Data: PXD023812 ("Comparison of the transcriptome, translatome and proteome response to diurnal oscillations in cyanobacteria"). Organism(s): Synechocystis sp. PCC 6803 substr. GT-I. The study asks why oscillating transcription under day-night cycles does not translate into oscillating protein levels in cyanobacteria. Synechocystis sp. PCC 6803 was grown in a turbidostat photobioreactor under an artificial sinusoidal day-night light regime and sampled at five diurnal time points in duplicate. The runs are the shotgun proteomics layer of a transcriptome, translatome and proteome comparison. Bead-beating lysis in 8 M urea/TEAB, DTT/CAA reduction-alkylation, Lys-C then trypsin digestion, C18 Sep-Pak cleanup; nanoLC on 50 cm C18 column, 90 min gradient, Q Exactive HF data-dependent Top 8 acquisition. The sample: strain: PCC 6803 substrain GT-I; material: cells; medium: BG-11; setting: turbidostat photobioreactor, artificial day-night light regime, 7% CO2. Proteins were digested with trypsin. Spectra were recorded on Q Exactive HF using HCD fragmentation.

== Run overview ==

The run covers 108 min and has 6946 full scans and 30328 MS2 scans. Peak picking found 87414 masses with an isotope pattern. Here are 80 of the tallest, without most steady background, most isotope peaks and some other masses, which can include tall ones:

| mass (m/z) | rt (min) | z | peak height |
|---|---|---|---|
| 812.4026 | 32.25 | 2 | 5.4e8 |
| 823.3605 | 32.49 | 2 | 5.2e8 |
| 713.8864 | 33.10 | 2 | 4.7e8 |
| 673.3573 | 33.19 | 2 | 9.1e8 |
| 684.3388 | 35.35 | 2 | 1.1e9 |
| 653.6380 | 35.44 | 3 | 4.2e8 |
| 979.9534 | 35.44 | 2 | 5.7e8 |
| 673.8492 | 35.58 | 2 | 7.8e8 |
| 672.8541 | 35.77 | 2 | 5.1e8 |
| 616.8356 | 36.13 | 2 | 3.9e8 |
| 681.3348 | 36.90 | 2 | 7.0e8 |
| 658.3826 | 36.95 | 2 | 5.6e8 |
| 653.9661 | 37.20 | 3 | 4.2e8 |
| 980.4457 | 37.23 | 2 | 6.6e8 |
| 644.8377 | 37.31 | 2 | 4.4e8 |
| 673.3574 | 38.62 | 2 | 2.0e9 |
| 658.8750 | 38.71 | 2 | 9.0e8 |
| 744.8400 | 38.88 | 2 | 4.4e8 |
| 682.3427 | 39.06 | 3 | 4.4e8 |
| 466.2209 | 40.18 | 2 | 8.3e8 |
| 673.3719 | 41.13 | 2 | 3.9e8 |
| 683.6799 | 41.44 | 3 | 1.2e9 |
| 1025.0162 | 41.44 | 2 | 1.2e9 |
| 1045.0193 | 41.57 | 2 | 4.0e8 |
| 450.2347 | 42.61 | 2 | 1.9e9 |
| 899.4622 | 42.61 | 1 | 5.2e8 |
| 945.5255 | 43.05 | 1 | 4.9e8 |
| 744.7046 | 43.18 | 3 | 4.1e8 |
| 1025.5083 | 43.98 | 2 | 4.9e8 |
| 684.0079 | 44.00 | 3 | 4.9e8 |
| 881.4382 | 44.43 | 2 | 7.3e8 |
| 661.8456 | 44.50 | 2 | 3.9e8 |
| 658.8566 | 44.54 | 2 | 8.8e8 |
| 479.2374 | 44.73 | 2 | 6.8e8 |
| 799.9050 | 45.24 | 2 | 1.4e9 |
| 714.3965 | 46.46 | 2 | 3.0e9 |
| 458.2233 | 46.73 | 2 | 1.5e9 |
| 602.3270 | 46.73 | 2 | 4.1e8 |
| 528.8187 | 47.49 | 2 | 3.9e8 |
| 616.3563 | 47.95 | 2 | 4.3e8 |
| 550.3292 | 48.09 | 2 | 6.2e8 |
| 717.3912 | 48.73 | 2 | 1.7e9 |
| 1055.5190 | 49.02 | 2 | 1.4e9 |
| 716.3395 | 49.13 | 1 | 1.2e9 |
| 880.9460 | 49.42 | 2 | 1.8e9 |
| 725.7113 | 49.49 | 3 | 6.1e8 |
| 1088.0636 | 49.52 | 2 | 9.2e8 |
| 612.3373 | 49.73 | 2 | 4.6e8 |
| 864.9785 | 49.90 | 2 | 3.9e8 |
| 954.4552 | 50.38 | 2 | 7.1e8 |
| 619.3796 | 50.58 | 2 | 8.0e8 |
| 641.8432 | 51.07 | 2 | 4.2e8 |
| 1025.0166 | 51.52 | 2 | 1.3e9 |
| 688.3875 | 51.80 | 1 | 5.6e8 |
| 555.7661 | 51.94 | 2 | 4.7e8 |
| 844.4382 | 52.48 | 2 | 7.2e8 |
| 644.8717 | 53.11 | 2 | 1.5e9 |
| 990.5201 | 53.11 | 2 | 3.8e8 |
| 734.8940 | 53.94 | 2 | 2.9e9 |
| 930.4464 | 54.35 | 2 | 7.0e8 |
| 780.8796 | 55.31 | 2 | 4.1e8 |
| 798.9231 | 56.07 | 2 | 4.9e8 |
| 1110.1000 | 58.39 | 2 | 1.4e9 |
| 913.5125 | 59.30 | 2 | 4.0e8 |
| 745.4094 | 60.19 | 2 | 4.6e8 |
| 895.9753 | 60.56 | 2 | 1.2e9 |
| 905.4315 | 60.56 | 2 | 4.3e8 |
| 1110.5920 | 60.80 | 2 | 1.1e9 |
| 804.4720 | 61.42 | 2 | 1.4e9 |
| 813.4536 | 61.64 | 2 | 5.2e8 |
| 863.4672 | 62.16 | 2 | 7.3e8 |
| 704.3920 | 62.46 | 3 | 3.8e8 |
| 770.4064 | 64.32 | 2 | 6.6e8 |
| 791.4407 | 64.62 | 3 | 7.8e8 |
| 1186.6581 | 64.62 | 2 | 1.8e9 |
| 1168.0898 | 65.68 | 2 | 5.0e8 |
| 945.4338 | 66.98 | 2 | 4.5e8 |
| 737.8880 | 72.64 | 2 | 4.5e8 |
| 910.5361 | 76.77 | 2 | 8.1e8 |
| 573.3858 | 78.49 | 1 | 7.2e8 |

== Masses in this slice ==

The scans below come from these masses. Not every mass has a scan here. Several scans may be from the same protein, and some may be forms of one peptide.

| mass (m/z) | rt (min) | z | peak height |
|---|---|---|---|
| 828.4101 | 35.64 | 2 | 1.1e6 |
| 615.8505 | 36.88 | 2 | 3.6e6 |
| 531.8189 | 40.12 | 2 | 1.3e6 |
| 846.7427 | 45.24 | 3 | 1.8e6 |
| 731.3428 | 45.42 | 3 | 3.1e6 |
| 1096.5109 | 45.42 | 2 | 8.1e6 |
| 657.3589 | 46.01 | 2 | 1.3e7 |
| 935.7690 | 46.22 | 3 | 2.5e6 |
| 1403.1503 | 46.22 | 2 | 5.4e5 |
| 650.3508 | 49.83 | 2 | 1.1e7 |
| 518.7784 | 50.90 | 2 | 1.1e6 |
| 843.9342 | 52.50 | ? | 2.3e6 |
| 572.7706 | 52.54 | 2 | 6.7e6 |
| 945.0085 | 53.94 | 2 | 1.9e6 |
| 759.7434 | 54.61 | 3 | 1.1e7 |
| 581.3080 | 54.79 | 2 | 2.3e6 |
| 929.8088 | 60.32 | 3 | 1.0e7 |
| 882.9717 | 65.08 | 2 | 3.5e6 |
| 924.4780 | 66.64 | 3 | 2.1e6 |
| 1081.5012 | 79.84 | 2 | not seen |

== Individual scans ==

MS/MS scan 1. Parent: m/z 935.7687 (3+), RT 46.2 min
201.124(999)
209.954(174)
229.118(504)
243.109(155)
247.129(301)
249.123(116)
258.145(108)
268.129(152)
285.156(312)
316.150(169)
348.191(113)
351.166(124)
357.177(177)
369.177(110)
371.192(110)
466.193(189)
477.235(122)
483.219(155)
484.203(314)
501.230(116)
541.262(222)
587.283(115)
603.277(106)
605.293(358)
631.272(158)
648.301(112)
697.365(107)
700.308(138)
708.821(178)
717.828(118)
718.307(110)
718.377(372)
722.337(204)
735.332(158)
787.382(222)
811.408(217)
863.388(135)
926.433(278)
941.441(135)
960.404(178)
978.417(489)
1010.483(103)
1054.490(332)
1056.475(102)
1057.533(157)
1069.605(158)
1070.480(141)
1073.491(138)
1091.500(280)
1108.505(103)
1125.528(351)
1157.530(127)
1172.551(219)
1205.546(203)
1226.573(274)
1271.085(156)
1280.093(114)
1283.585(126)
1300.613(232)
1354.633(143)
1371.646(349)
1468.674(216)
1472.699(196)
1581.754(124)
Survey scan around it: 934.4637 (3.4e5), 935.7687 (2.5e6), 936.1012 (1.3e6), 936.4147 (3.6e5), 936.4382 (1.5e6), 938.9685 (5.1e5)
Putative peptide: QGVTDFSGADINQTAQDNRPQSIDID
Reliability: 0.99
Next best: -
Assigned peaks: internal-VT (201.12) | y2-H2O (229.12) | internal-NQ (243.11) | y2 (247.13) | internal-GVT (258.15) | b3-NH3 (268.13) | b3 (285.16) | internal-VTD (316.15) | internal-GADI (357.18) | b4-NH3 (369.18) | b5-H2O (483.22) | b5-NH3 (484.20) | b5 (501.23) | internal-PQSID (541.26) | b6-NH3 (631.27) | b6 (648.30) | b7-NH3 (718.31) | b7 (735.33) | y7 (787.38) | b9 (863.39) | b10-H2O (960.40) | b10 (978.42) | y9 (1057.53) | b11-H2O (1073.49) | b11 (1091.50) | b22-NH3(2+) (1157.53) | y10 (1172.55) | b12 (1205.55) | b24-H2O(2+) (1271.09) | b24(2+) (1280.09) | y11-NH3 (1283.59) | y11 (1300.61) | y12-NH3 (1354.63) | y12 (1371.65) | y13 (1472.70)

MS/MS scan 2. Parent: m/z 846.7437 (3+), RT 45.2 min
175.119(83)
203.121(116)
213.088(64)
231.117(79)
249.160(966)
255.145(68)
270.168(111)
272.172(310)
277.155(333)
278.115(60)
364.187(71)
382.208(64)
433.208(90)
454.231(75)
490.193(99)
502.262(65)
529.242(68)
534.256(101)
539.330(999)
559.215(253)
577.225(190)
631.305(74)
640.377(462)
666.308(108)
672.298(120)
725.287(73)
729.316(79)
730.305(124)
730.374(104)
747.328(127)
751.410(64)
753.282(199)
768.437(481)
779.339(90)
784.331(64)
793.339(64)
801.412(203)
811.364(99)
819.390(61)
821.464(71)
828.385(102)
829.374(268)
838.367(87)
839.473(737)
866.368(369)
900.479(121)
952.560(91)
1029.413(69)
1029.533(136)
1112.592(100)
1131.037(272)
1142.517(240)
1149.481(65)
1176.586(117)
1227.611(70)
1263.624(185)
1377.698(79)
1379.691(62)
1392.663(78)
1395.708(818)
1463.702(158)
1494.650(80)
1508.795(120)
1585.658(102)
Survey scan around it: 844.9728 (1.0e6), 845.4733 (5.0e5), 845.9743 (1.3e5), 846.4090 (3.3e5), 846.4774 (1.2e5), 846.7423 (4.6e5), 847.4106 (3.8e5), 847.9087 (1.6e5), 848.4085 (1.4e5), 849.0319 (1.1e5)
Putative peptide: YLSSYDYHLPADC[Carbamidomethyl]IAQTPAVPR isolated at M+1
Reliability: 0.99
Next best: -
Assigned peaks: y1 (175.12) | a2 (249.16) | y2-NH3 (255.15) | y5(2+) (270.17) | y2 (272.17) | b2 (277.16) | b3 (364.19) | b4-H2O (433.21) | internal-DYHL (529.24) | y5 (539.33) | y6 (640.38) | b6 (729.32) | y7-NH3 (751.41) | y7 (768.44) | b13-H2O(2+) (784.33) | b13(2+) (793.34) | y8-H2O (821.46) | y8 (839.47) | y9 (952.56) | y10 (1112.59) | y20(2+) (1131.04) | b9 (1142.52) | y11 (1227.61) | y13-H2O (1377.70) | y13 (1395.71) | y14 (1508.80) | b13 (1585.66)

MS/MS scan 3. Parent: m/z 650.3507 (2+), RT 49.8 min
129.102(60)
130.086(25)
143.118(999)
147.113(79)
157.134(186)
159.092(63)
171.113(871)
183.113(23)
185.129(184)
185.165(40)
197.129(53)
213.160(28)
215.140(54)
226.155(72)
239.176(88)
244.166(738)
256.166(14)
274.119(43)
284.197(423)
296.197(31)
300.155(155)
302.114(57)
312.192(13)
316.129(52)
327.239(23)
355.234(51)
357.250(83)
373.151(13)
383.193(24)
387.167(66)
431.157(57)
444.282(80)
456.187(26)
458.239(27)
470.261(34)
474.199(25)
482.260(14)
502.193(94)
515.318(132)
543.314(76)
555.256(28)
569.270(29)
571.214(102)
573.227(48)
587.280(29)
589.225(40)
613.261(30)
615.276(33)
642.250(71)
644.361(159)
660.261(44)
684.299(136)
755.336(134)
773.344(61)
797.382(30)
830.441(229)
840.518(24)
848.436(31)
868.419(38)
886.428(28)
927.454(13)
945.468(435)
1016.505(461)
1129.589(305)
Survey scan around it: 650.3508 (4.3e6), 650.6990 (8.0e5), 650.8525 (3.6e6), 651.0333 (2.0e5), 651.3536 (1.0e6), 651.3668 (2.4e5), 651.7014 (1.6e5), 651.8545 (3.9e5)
Putative peptide: AVLADWEASIPK
Reliability: 0.99
Next best: -
Assigned peaks: y1-H2O (129.10) | y1-NH3 (130.09) | a2 (143.12) | y1 (147.11) | internal-LA-CO (157.13) | imm. W (159.09) | b2 (171.11) | internal-LA (185.13) | internal-VL-CO (185.17) | internal-VL (213.16) | y2-H2O (226.16) | y2 (244.17) | internal-DW-CO (274.12) | b3 (284.20) | internal-LAD (300.16) | internal-DW (302.11) | internal-WE (316.13) | a4 (327.24) | b4 (355.23) | y3 (357.25) | internal-ADW (373.15) | internal-WEA (387.17) | internal-DWE (431.16) | y4 (444.28) | b5 (470.26) | internal-WEAS (474.20) | internal-ADWE (502.19) | y5 (515.32) | y6 (644.36) | y7 (830.44) | y8-H2O (927.45) | y8 (945.47) | y9 (1016.51) | y10 (1129.59)

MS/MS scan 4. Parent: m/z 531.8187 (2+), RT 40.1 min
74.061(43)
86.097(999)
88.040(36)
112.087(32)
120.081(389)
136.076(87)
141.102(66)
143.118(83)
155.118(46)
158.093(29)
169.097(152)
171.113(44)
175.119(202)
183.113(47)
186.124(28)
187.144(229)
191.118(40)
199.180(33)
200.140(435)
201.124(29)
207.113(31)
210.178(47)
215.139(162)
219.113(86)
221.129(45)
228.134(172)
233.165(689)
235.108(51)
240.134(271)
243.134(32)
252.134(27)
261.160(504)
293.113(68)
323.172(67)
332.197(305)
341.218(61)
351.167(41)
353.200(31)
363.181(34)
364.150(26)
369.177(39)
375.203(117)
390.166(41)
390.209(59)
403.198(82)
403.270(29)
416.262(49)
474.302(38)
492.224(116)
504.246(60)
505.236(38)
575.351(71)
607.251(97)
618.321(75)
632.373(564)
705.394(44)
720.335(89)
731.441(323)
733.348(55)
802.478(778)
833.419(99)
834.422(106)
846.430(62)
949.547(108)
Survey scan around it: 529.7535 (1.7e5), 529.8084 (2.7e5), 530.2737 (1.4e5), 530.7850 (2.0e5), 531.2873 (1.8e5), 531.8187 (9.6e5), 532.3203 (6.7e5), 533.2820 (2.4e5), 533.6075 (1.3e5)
Putative peptide: IFAVGTTVVR
Reliability: 0.99
Next best: -
Assigned peaks: imm. T (74.06) | imm. L/I (86.10) | imm. R-NH3 (112.09) | imm. F (120.08) | internal-AV-CO (143.12) | y1-NH3 (158.09) | internal-AV (171.11) | y1 (175.12) | internal-TV-H2O (183.11) | internal-FA-CO (191.12) | internal-TV (201.12) | internal-FA (219.11) | internal-AVG (228.13) | a2 (233.17) | b2 (261.16) | b3 (332.20) | internal-FAVG (375.20) | y4 (474.30) | y5 (575.35) | y6 (632.37) | y7 (731.44) | y8 (802.48) | y9 (949.55)

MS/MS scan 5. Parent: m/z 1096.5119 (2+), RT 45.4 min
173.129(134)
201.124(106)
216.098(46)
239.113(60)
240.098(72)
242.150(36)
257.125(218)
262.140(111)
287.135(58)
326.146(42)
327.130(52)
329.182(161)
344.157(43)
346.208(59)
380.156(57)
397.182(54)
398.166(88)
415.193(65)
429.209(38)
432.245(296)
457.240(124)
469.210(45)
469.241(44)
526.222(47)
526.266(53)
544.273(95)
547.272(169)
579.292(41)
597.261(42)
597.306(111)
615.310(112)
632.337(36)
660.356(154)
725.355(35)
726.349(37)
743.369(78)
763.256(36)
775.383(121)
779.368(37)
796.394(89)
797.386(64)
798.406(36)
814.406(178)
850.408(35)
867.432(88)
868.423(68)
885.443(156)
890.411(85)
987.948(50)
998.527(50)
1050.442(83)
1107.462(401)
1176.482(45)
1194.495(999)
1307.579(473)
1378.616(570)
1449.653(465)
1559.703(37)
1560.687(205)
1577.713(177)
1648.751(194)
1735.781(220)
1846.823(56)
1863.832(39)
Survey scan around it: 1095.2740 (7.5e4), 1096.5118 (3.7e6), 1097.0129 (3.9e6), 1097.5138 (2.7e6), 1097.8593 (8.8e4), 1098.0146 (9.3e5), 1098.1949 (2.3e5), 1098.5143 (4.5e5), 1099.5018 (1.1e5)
Putative peptide: SLQQSAQAAISGC[Carbamidomethyl]DDLDGLDK
Reliability: 0.99
Next best: -
Assigned peaks: a2 (173.13) | b2 (201.12) | internal-QS (216.10) | internal-LQ (242.15) | internal-QQ (257.13) | y2 (262.14) | internal-QSA (287.14) | internal-QQS-H2O (326.15) | b3 (329.18) | internal-QQS (344.16) | internal-QQSA (415.19) | y4 (432.25) | b4 (457.24) | b5-H2O (526.27) | b5 (544.27) | y5 (547.27) | b6 (615.31) | y6 (660.36) | b7-H2O (725.36) | b7-NH3 (726.35) | b7 (743.37) | y7 (775.38) | b8-H2O (796.39) | b8-NH3 (797.39) | b8 (814.41) | b9-H2O (867.43) | b9-NH3 (868.42) | b9 (885.44) | y8 (890.41) | y19-NH3(2+) (987.95) | b10 (998.53) | y9 (1050.44) | y10 (1107.46) | y11-H2O (1176.48) | y11 (1194.50) | y12 (1307.58) | y13 (1378.62) | y14 (1449.65) | y15-H2O (1559.70) | y15-NH3 (1560.69) | y15 (1577.71) | y16 (1648.75) | y17 (1735.78) | y18-NH3 (1846.82) | y18 (1863.83)

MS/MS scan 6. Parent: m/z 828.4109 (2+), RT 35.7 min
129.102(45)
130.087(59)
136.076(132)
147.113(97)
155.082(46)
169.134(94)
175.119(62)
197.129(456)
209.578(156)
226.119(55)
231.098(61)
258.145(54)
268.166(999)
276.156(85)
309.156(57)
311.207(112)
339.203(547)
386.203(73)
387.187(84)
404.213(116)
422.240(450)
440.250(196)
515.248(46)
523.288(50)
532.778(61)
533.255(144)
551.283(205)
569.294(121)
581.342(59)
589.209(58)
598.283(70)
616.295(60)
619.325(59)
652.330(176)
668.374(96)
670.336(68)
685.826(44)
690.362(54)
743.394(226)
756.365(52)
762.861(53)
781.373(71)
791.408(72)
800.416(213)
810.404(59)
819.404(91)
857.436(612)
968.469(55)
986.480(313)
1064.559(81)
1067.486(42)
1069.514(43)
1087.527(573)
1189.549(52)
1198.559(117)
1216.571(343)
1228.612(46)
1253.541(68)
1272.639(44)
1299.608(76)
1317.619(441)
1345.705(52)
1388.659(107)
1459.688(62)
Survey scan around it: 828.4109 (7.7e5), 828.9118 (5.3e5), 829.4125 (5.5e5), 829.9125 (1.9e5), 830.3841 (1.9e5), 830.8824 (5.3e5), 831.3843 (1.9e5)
Putative peptide: [Delta:H(2)C(2)]-IGAATETEGGPLEQEK
Reliability: 0.85
Next best: other, probability 0.15
Assigned peaks: y1-H2O (129.10) | y1-NH3 (130.09) | y1 (147.11) | internal-GP (155.08) | a2 (169.13) | b2 (197.13) | internal-TE (231.10) | y2-H2O (258.15) | b3 (268.17) | y2 (276.16) | a4 (311.21) | b4 (339.20) | y3-H2O (386.20) | y3-NH3 (387.19) | y3 (404.21) | b5-H2O (422.24) | b5 (440.25) | y4-H2O (515.25) | y4 (533.26) | b6-H2O (551.28) | b6 (569.29) | b7-H2O (652.33) | b7 (670.34) | y13-H2O(2+) (685.83) | y6 (743.39) | b8-H2O (781.37) | y7 (800.42) | precursor-H2O(2+) (819.40) | y8 (857.44) | y9-H2O (968.47) | y9 (986.48) | y10-H2O (1069.51) | y10 (1087.53) | y11-H2O (1198.56) | y11 (1216.57) | y12-H2O (1299.61) | y12 (1317.62) | y13 (1388.66) | y14 (1459.69)

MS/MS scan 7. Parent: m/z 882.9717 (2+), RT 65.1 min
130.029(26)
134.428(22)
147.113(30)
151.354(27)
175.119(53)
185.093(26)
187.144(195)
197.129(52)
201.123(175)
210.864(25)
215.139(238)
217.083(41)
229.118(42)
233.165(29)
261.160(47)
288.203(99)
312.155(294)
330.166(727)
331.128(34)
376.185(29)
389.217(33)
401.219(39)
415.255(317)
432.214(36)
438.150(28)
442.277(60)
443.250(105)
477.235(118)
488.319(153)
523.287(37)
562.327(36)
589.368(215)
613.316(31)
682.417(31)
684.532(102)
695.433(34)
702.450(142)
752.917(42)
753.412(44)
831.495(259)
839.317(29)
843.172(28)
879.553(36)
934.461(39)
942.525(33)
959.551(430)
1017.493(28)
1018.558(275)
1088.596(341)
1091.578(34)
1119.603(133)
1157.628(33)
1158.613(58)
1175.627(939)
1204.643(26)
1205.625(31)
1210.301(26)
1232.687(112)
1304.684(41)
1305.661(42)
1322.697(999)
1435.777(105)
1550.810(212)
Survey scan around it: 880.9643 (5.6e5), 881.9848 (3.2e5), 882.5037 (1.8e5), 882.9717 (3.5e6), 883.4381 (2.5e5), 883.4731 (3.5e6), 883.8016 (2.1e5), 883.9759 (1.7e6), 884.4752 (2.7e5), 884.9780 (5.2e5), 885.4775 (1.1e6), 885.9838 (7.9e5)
Putative peptide: LTDIFSEQEITSLLR
Reliability: 0.99
Next best: -
Assigned peaks: y1 (175.12) | a2 (187.14) | b2-H2O (197.13) | internal-SL (201.12) | b2 (215.14) | internal-TD (217.08) | internal-DI (229.12) | internal-IF-CO (233.17) | internal-IF (261.16) | y2 (288.20) | b3-H2O (312.16) | b3 (330.17) | internal-DIF (376.19) | a4 (415.26) | b4 (443.25) | internal-TDIF (477.24) | y4 (488.32) | y5 (589.37) | y6 (702.45) | y7 (831.50) | b8 (934.46) | y8-NH3 (942.53) | y8 (959.55) | y9 (1088.60) | y10 (1175.63) | y11-H2O (1304.68) | y11-NH3 (1305.66) | y11 (1322.70) | y12 (1435.78) | y13 (1550.81)

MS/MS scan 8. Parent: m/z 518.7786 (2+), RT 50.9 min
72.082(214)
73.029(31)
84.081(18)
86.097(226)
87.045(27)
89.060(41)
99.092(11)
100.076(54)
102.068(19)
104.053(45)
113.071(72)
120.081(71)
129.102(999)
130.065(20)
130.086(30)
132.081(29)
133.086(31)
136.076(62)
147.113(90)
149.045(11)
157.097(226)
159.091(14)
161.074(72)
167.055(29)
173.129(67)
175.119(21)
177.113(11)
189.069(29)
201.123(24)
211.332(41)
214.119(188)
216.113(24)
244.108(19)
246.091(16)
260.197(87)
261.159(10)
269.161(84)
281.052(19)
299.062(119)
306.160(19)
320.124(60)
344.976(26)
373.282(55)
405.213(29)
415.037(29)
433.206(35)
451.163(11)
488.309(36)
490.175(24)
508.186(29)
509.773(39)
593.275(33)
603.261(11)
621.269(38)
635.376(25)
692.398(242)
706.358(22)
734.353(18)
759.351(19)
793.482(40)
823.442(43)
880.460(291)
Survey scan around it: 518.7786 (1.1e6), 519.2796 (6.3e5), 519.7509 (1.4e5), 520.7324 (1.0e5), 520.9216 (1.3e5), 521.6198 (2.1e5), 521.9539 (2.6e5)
Putative peptide: GVGMGFDILK
Reliability: 0.99
Next best: -
Assigned peaks: imm. V (72.08) | imm. K-NH3 (84.08) | imm. L/I (86.10) | imm. M (104.05) | imm. F (120.08) | a2 (129.10) | y1-NH3 (130.09) | y1 (147.11) | b2 (157.10) | internal-GM-CO (161.07) | internal-GM (189.07) | b3 (214.12) | internal-GMG (246.09) | y2 (260.20) | internal-GFD (320.12) | y3 (373.28) | internal-GFDI (433.21) | internal-MGFD (451.16) | y4 (488.31) | precursor-H2O(2+) (509.77) | y5 (635.38) | y6 (692.40) | b8-H2O (759.35) | y7 (823.44) | y8 (880.46)

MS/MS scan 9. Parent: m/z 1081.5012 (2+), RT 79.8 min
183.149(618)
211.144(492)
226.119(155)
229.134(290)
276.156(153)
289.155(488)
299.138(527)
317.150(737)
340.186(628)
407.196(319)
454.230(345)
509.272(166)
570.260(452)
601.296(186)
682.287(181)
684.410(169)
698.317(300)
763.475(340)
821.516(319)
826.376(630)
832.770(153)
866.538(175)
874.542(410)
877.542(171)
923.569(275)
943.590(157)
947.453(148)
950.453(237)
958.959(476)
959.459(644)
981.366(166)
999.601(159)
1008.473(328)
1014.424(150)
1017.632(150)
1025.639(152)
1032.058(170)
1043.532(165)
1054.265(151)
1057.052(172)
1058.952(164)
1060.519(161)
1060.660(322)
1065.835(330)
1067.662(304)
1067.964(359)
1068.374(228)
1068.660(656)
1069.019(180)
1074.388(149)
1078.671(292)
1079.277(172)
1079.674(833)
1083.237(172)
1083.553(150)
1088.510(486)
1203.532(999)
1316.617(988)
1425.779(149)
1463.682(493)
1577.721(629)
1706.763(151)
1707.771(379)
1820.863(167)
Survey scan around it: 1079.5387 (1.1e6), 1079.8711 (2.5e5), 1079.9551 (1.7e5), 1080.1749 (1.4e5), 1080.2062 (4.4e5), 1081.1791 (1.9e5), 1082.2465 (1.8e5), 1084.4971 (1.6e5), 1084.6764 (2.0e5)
Putative peptide: GGMPLENFLDYVQQYMEK
Reliability: 0.99
Next best: -
Assigned peaks: y2 (276.16) | internal-PLE (340.19) | y3 (407.20) | internal-PLEN (454.23) | y4 (570.26) | internal-PLENF (601.30) | b7-NH3 (682.29) | y5 (698.32) | y6 (826.38) | y15-NH3(2+) (950.45) | y15(2+) (958.96) | b9 (959.46) | y8 (1088.51) | y9 (1203.53) | y10 (1316.62) | y11 (1463.68) | y12 (1577.72) | y13 (1706.76)

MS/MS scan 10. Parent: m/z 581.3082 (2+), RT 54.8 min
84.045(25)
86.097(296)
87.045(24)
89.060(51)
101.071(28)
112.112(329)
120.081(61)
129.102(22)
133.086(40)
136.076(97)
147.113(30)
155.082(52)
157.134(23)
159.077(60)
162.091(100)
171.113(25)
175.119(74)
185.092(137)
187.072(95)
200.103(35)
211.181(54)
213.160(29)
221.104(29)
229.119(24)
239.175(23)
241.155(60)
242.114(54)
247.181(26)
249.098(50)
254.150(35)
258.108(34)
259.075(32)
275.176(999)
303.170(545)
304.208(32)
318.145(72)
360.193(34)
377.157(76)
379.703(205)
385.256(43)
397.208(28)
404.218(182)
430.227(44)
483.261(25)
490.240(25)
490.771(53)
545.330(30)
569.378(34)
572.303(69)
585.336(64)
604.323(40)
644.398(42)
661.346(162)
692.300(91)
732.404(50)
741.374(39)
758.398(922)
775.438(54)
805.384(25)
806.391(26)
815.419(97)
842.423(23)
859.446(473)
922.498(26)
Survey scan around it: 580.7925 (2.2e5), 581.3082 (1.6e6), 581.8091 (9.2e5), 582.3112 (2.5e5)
Putative peptide: QMFGEALPIR
Reliability: 0.50
Next best: other, probability 0.50
Assigned peaks: imm. E-H2O (84.05) | imm. L/I (86.10) | a1 (101.07) | imm. F (120.08) | y1 (175.12) | y3 (385.26) | y5 (569.38) | precursor-H2O(2+) (572.30)

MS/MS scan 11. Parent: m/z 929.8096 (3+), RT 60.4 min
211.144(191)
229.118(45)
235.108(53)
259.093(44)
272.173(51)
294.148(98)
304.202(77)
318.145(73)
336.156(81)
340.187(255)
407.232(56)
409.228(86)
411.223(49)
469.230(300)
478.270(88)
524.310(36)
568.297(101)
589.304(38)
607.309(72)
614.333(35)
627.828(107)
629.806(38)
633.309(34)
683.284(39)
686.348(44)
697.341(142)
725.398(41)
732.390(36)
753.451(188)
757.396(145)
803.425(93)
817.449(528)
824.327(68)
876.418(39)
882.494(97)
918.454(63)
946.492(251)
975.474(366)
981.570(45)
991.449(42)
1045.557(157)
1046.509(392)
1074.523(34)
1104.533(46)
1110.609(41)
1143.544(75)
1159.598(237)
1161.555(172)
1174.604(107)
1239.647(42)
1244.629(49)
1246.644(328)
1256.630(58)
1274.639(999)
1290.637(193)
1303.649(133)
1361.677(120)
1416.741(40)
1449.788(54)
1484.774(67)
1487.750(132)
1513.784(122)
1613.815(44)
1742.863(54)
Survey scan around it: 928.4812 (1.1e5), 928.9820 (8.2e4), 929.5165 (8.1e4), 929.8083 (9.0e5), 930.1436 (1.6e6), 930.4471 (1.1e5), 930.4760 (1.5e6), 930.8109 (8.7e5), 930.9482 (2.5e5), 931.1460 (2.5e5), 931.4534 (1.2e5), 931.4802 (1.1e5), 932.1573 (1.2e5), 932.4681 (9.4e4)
Putative peptide: GLLDFQDRESIPLEEVEPIEAIM[Oxidation]K
Reliability: 0.99
Next best: -
Assigned peaks: internal-IP (211.14) | internal-LD (229.12) | internal-EE (259.09) | y2 (294.15) | internal-PLE (340.19) | y3 (407.23) | y7(2+) (409.23) | internal-PIEA (411.22) | internal-PLEE (469.23) | y4 (478.27) | internal-PIEAI (524.31) | internal-PLEEV (568.30) | y5-H2O (589.30) | y5 (607.31) | b12(2+) (686.35) | internal-PLEEVE (697.34) | y13-CH4SO(2+) (725.40) | y7-CH4SO (753.45) | y13(2+) (757.40) | y7 (817.45) | y8-CH4SO (882.49) | y8 (946.49) | y9 (1045.56) | b9 (1074.52) | y10-CH4SO (1110.61) | b10-H2O (1143.54) | b10 (1161.56) | y10 (1174.60) | y11-CH4SO (1239.65) | a11 (1246.64) | b11-H2O (1256.63) | b11 (1274.64) | y11 (1303.65) | y12 (1416.74) | y13-CH4SO (1449.79) | b13 (1484.77) | y13 (1513.78) | b14 (1613.82) | b15 (1742.86)

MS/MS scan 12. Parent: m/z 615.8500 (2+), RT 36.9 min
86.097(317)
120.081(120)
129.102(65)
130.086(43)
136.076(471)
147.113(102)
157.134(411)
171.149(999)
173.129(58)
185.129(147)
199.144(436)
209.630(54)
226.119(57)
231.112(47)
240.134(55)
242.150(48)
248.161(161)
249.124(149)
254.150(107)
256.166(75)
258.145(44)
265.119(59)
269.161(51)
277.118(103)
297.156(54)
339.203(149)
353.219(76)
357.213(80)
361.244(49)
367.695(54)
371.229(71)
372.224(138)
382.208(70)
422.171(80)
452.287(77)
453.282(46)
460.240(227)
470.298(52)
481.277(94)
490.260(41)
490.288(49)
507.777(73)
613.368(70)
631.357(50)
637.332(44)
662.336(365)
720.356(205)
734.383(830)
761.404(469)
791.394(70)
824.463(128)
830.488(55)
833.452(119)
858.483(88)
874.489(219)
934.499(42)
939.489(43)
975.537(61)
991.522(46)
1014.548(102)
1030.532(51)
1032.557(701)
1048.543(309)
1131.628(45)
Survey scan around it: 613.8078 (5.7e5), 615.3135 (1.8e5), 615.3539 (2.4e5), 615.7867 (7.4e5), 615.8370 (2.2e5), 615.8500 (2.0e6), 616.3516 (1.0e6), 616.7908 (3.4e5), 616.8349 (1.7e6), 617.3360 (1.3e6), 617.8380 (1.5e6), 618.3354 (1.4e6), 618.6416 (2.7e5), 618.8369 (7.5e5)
Putative peptide: VVGTIVGN[Deamidated]EITK
Reliability: 0.98
Next best: -
Assigned peaks: imm. L/I (86.10) | y1-H2O (129.10) | y1-NH3 (130.09) | y1 (147.11) | a2 (171.15) | b2 (199.14) | internal-VGT-H2O (240.13) | y2 (248.16) | b3 (256.17) | internal-VGT (258.15) | b4-H2O (339.20) | b4 (357.21) | y3 (361.24) | internal-VGTI (371.23) | b5-H2O (452.29) | b5 (470.30) | y4 (490.29) | y10-H2O(2+) (507.78) | y6 (662.34) | y7 (761.40) | y8 (874.49) | y9 (975.54) | y10-H2O (1014.55) | y10 (1032.56) | y11 (1131.63)

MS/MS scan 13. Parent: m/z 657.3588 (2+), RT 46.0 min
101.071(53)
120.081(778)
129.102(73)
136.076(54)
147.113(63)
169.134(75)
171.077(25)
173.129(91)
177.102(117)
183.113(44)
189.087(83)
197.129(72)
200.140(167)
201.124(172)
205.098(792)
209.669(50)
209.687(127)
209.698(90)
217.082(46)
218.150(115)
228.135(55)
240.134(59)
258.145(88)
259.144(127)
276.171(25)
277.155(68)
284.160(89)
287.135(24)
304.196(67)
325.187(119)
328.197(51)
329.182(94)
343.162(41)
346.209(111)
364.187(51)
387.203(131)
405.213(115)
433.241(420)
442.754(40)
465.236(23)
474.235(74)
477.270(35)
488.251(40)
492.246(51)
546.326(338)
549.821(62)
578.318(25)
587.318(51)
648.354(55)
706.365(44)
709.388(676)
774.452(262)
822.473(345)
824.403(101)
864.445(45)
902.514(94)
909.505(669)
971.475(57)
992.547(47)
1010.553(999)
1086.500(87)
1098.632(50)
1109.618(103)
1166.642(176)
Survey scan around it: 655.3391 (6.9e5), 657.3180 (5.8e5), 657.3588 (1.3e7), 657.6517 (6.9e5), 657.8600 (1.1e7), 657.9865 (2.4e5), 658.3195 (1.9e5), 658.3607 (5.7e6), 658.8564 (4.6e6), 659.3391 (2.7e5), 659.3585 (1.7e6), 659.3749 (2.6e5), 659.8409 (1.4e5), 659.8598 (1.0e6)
Putative peptide: FGVTSLYLSQAK
Reliability: 0.99
Next best: -
Assigned peaks: imm. Q (101.07) | imm. F (120.08) | y1-H2O (129.10) | imm. Y (136.08) | y1 (147.11) | internal-TS-H2O (171.08) | a2 (177.10) | internal-TS (189.09) | y2-H2O (200.14) | y2-NH3 (201.12) | b2 (205.10) | y2 (218.15) | internal-GVT-H2O (240.13) | internal-GVT (258.15) | a3 (276.17) | internal-LY (277.16) | internal-SQA (287.14) | y3-H2O (328.20) | y3-NH3 (329.18) | y3 (346.21) | internal-SLY (364.19) | b4-H2O (387.20) | b4 (405.21) | y4 (433.24) | internal-TSLY (465.24) | b5-H2O (474.24) | internal-SLYL (477.27) | b5 (492.25) | y5 (546.33) | b6-H2O (587.32) | precursor-H2O(2+) (648.35) | y6 (709.39) | y7 (822.47) | y8 (909.51) | y9-H2O (992.55) | y9 (1010.55) | y10 (1109.62) | y11 (1166.64)
Likely interfering peptide: NIDFPQNFYR, charge 2, m/z 657.32; its peaks: b2 (228.14) | b3 (343.16) | y6 (824.40) | y7 (971.48) | y8 (1086.50)

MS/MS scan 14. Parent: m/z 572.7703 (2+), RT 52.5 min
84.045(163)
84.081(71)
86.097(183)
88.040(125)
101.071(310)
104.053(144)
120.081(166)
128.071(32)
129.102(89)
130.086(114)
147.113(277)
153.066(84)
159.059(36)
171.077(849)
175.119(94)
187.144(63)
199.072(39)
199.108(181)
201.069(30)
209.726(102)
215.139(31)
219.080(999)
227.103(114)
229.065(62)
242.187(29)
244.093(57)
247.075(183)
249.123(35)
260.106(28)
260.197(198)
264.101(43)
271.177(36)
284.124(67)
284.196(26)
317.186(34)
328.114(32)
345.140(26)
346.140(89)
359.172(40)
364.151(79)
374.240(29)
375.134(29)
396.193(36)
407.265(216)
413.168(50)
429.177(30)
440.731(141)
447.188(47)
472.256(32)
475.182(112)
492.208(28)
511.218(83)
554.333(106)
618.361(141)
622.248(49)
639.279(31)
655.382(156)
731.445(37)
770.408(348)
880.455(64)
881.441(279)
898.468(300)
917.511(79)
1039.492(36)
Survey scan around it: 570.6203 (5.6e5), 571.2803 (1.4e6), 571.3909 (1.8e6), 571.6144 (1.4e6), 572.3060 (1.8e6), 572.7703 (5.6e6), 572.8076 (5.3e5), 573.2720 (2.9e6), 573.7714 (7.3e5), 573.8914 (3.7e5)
Putative peptide: DMQDTFFLK
Reliability: 0.99
Next best: -
Assigned peaks: imm. Q-NH3 (84.05) | imm. K-NH3 (84.08) | imm. L/I (86.10) | a1 (88.04) | imm. Q (101.07) | imm. M (104.05) | imm. F (120.08) | y1-H2O (129.10) | y1-NH3 (130.09) | y1 (147.11) | a2 (219.08) | b2-H2O (229.07) | y2-H2O (242.19) | internal-QD (244.09) | b2 (247.08) | internal-TF (249.12) | internal-MQ (260.11) | y2 (260.20) | internal-QDT (345.14) | internal-DTF-H2O (346.14) | internal-DTF (364.15) | b3 (375.13) | internal-TFF (396.19) | y3 (407.27) | y7-H2O(2+) (440.73) | internal-QDTF (492.21) | internal-DTFF (511.22) | y4 (554.33) | y5 (655.38) | y6 (770.41) | y7-H2O (880.46) | y7-NH3 (881.44) | y7 (898.47)

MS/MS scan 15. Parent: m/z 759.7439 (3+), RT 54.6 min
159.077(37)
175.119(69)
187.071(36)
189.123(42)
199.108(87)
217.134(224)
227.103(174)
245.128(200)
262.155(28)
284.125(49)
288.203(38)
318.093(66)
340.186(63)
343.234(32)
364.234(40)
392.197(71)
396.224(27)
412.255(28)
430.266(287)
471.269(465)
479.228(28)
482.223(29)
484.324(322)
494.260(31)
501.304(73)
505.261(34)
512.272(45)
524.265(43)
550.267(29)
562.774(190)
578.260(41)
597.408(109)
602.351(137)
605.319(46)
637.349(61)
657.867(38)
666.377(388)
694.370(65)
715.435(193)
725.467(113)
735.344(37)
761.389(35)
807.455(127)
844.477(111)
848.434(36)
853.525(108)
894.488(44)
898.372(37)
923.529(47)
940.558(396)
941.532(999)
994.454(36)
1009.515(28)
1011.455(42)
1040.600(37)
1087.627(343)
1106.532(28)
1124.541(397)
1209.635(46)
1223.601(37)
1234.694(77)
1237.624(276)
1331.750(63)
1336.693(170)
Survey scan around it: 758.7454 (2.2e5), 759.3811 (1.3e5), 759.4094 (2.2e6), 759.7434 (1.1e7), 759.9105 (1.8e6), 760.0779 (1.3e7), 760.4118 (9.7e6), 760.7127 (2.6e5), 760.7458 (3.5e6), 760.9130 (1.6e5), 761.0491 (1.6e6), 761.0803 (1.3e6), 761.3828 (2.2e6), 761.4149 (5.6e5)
Putative peptide: LLHC[Carbamidomethyl]LGLSDDLVPELTAPSVK
Reliability: 0.99
Next best: -
Assigned peaks: internal-PE-CO (199.11) | internal-PE (227.10) | internal-SDD (318.09) | internal-PEL (340.19) | b3 (364.23) | y4-H2O (412.26) | y4 (430.27) | y9(2+) (471.27) | y5 (501.30) | b9(2+) (505.26) | internal-PELTA (512.27) | b4 (524.27) | b10(2+) (562.77) | y6 (602.35) | b5 (637.35) | a6 (666.38) | b6 (694.37) | y7 (715.44) | b7 (807.46) | y8 (844.48) | b8 (894.49) | y9 (941.53) | b9 (1009.52) | y10 (1040.60) | b10-H2O (1106.53) | b10 (1124.54) | a11 (1209.64) | b11 (1237.62) | b12 (1336.69)
Likely interfering peptide: GEPFFSQQLPVLR, charge 2, m/z 759.41; its peaks: y1 (175.12) | b2 (187.07) | b3 (284.13) | y2 (288.20) | y4 (484.32) | b5 (578.26) | y5 (597.41) | y6 (725.47) | y7 (853.53) | y8 (940.56) | y9 (1087.63) | y10 (1234.69) | y11 (1331.75)

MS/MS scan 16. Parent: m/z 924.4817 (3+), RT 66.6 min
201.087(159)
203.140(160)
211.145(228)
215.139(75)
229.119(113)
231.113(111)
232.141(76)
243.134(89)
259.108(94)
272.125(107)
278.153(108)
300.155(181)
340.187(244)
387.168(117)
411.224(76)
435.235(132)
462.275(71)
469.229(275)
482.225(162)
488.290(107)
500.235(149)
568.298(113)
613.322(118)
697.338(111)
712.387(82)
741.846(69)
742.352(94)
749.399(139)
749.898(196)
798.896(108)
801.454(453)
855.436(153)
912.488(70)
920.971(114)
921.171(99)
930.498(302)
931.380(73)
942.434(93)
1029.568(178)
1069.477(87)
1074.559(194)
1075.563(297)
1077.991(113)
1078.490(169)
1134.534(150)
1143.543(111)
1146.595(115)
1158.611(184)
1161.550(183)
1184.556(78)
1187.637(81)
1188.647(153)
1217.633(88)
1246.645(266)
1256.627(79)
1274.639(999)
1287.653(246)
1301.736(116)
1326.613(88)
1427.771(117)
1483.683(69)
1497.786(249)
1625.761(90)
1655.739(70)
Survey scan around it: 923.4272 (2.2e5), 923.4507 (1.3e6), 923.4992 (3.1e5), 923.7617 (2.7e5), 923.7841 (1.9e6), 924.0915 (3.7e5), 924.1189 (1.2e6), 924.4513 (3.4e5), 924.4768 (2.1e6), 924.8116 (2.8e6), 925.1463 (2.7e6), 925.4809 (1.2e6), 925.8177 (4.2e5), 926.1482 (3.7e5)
Against scan 11, the neutral mass is about 15.98 Da lighter. Shared peaks include that scan's b10 and b11. Shifted by that mass: scan 11's y4 to 462.28, y7 to 801.45, y8 to 930.50, y9 to 1029.57, y10 to 1158.61.
Putative peptide: GLLDFQDRESIPLEEVEPIEAIMK
Reliability: 0.90
Next best: -
Assigned peaks: y2 (278.15) | internal-PLE (340.19) | internal-PIEA (411.22) | y4 (462.28) | internal-PLEE (469.23) | internal-PLEEV (568.30) | internal-PLEEVE (697.34) | y13(2+) (749.40) | y13(2+) isotope (749.90) | b14-NH3(2+) (798.90) | y7 (801.45) | y8-H2O (912.49) | y8 (930.50) | y9 (1029.57) | b10-H2O (1143.54) | y10 (1158.61) | b10 (1161.55) | a11 (1246.65) | b11-H2O (1256.63) | b11 (1274.64) | y11 (1287.65) | y13 (1497.79)

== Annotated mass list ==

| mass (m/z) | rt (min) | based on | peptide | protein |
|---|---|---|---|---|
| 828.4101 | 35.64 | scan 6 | [Delta:H(2)C(2)]-IGAATETEGGPLEQEK | grpE |
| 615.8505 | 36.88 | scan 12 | VVGTIVGN[Deamidated]EITK | gltB |
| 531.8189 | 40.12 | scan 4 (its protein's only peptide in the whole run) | IFAVGTTVVR | queA (rests on one peptide) |
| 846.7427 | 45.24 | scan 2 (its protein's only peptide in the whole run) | YLSSYDYHLPADC[Carbamidomethyl]IAQTPAVPR isolated at M+1 | queA (rests on one peptide) |
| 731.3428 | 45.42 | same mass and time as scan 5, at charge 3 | SLQQSAQAAISGC[Carbamidomethyl]DDLDGLDK | pheS |
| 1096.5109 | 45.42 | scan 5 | SLQQSAQAAISGC[Carbamidomethyl]DDLDGLDK | pheS |
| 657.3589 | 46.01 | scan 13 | FGVTSLYLSQAK | gltB |
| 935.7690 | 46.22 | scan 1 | QGVTDFSGADINQTAQDNRPQSIDID | ssl0294 |
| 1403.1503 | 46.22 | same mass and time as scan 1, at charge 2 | QGVTDFSGADINQTAQDNRPQSIDID | ssl0294 |
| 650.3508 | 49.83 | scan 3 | AVLADWEASIPK | gltB |
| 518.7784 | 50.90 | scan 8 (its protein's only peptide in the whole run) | GVGMGFDILK | Slr6051 protein (Q6YRV3) (rests on one peptide) |
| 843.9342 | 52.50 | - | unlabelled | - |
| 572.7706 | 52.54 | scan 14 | DMQDTFFLK | pheS |
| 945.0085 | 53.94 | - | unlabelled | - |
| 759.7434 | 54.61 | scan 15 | LLHC[Carbamidomethyl]LGLSDDLVPELTAPSVK | cynS |
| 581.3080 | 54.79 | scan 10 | QMFGEALPIR (uncertain) | pheS, if the peptide is right |
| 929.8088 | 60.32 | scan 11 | GLLDFQDRESIPLEEVEPIEAIM[Oxidation]K | gltB |
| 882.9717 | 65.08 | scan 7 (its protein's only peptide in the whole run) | LTDIFSEQEITSLLR | Slr1959 protein (P74097) (rests on one peptide) |
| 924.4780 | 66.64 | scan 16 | GLLDFQDRESIPLEEVEPIEAIMK | gltB |
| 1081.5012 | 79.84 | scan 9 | GGMPLENFLDYVQQYMEK | Cation or drug efflux system protein (Q55584) |

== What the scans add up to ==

- Scans 2 and 4: 2 peptides of S-adenosylmethionine:tRNA ribosyltransferase-isomerase (queA, Q55850). These scans cover residues 6-27 and 259-268 of its 366 residues.
- Scans 3, 11, 12, 13 and 16: 4 peptides of Ferredoxin-dependent glutamate synthase 1 (gltB, P55037). These scans cover residues 875-898, 963-974, 1292-1303 and 1492-1503 of its 1550 residues.
- Scans 5 and 14: 2 peptides of Phenylalanine--tRNA ligase alpha subunit (pheS, Q55187). These scans cover residues 11-31 and 158-166 of its 331 residues. Scan 10 may belong here too.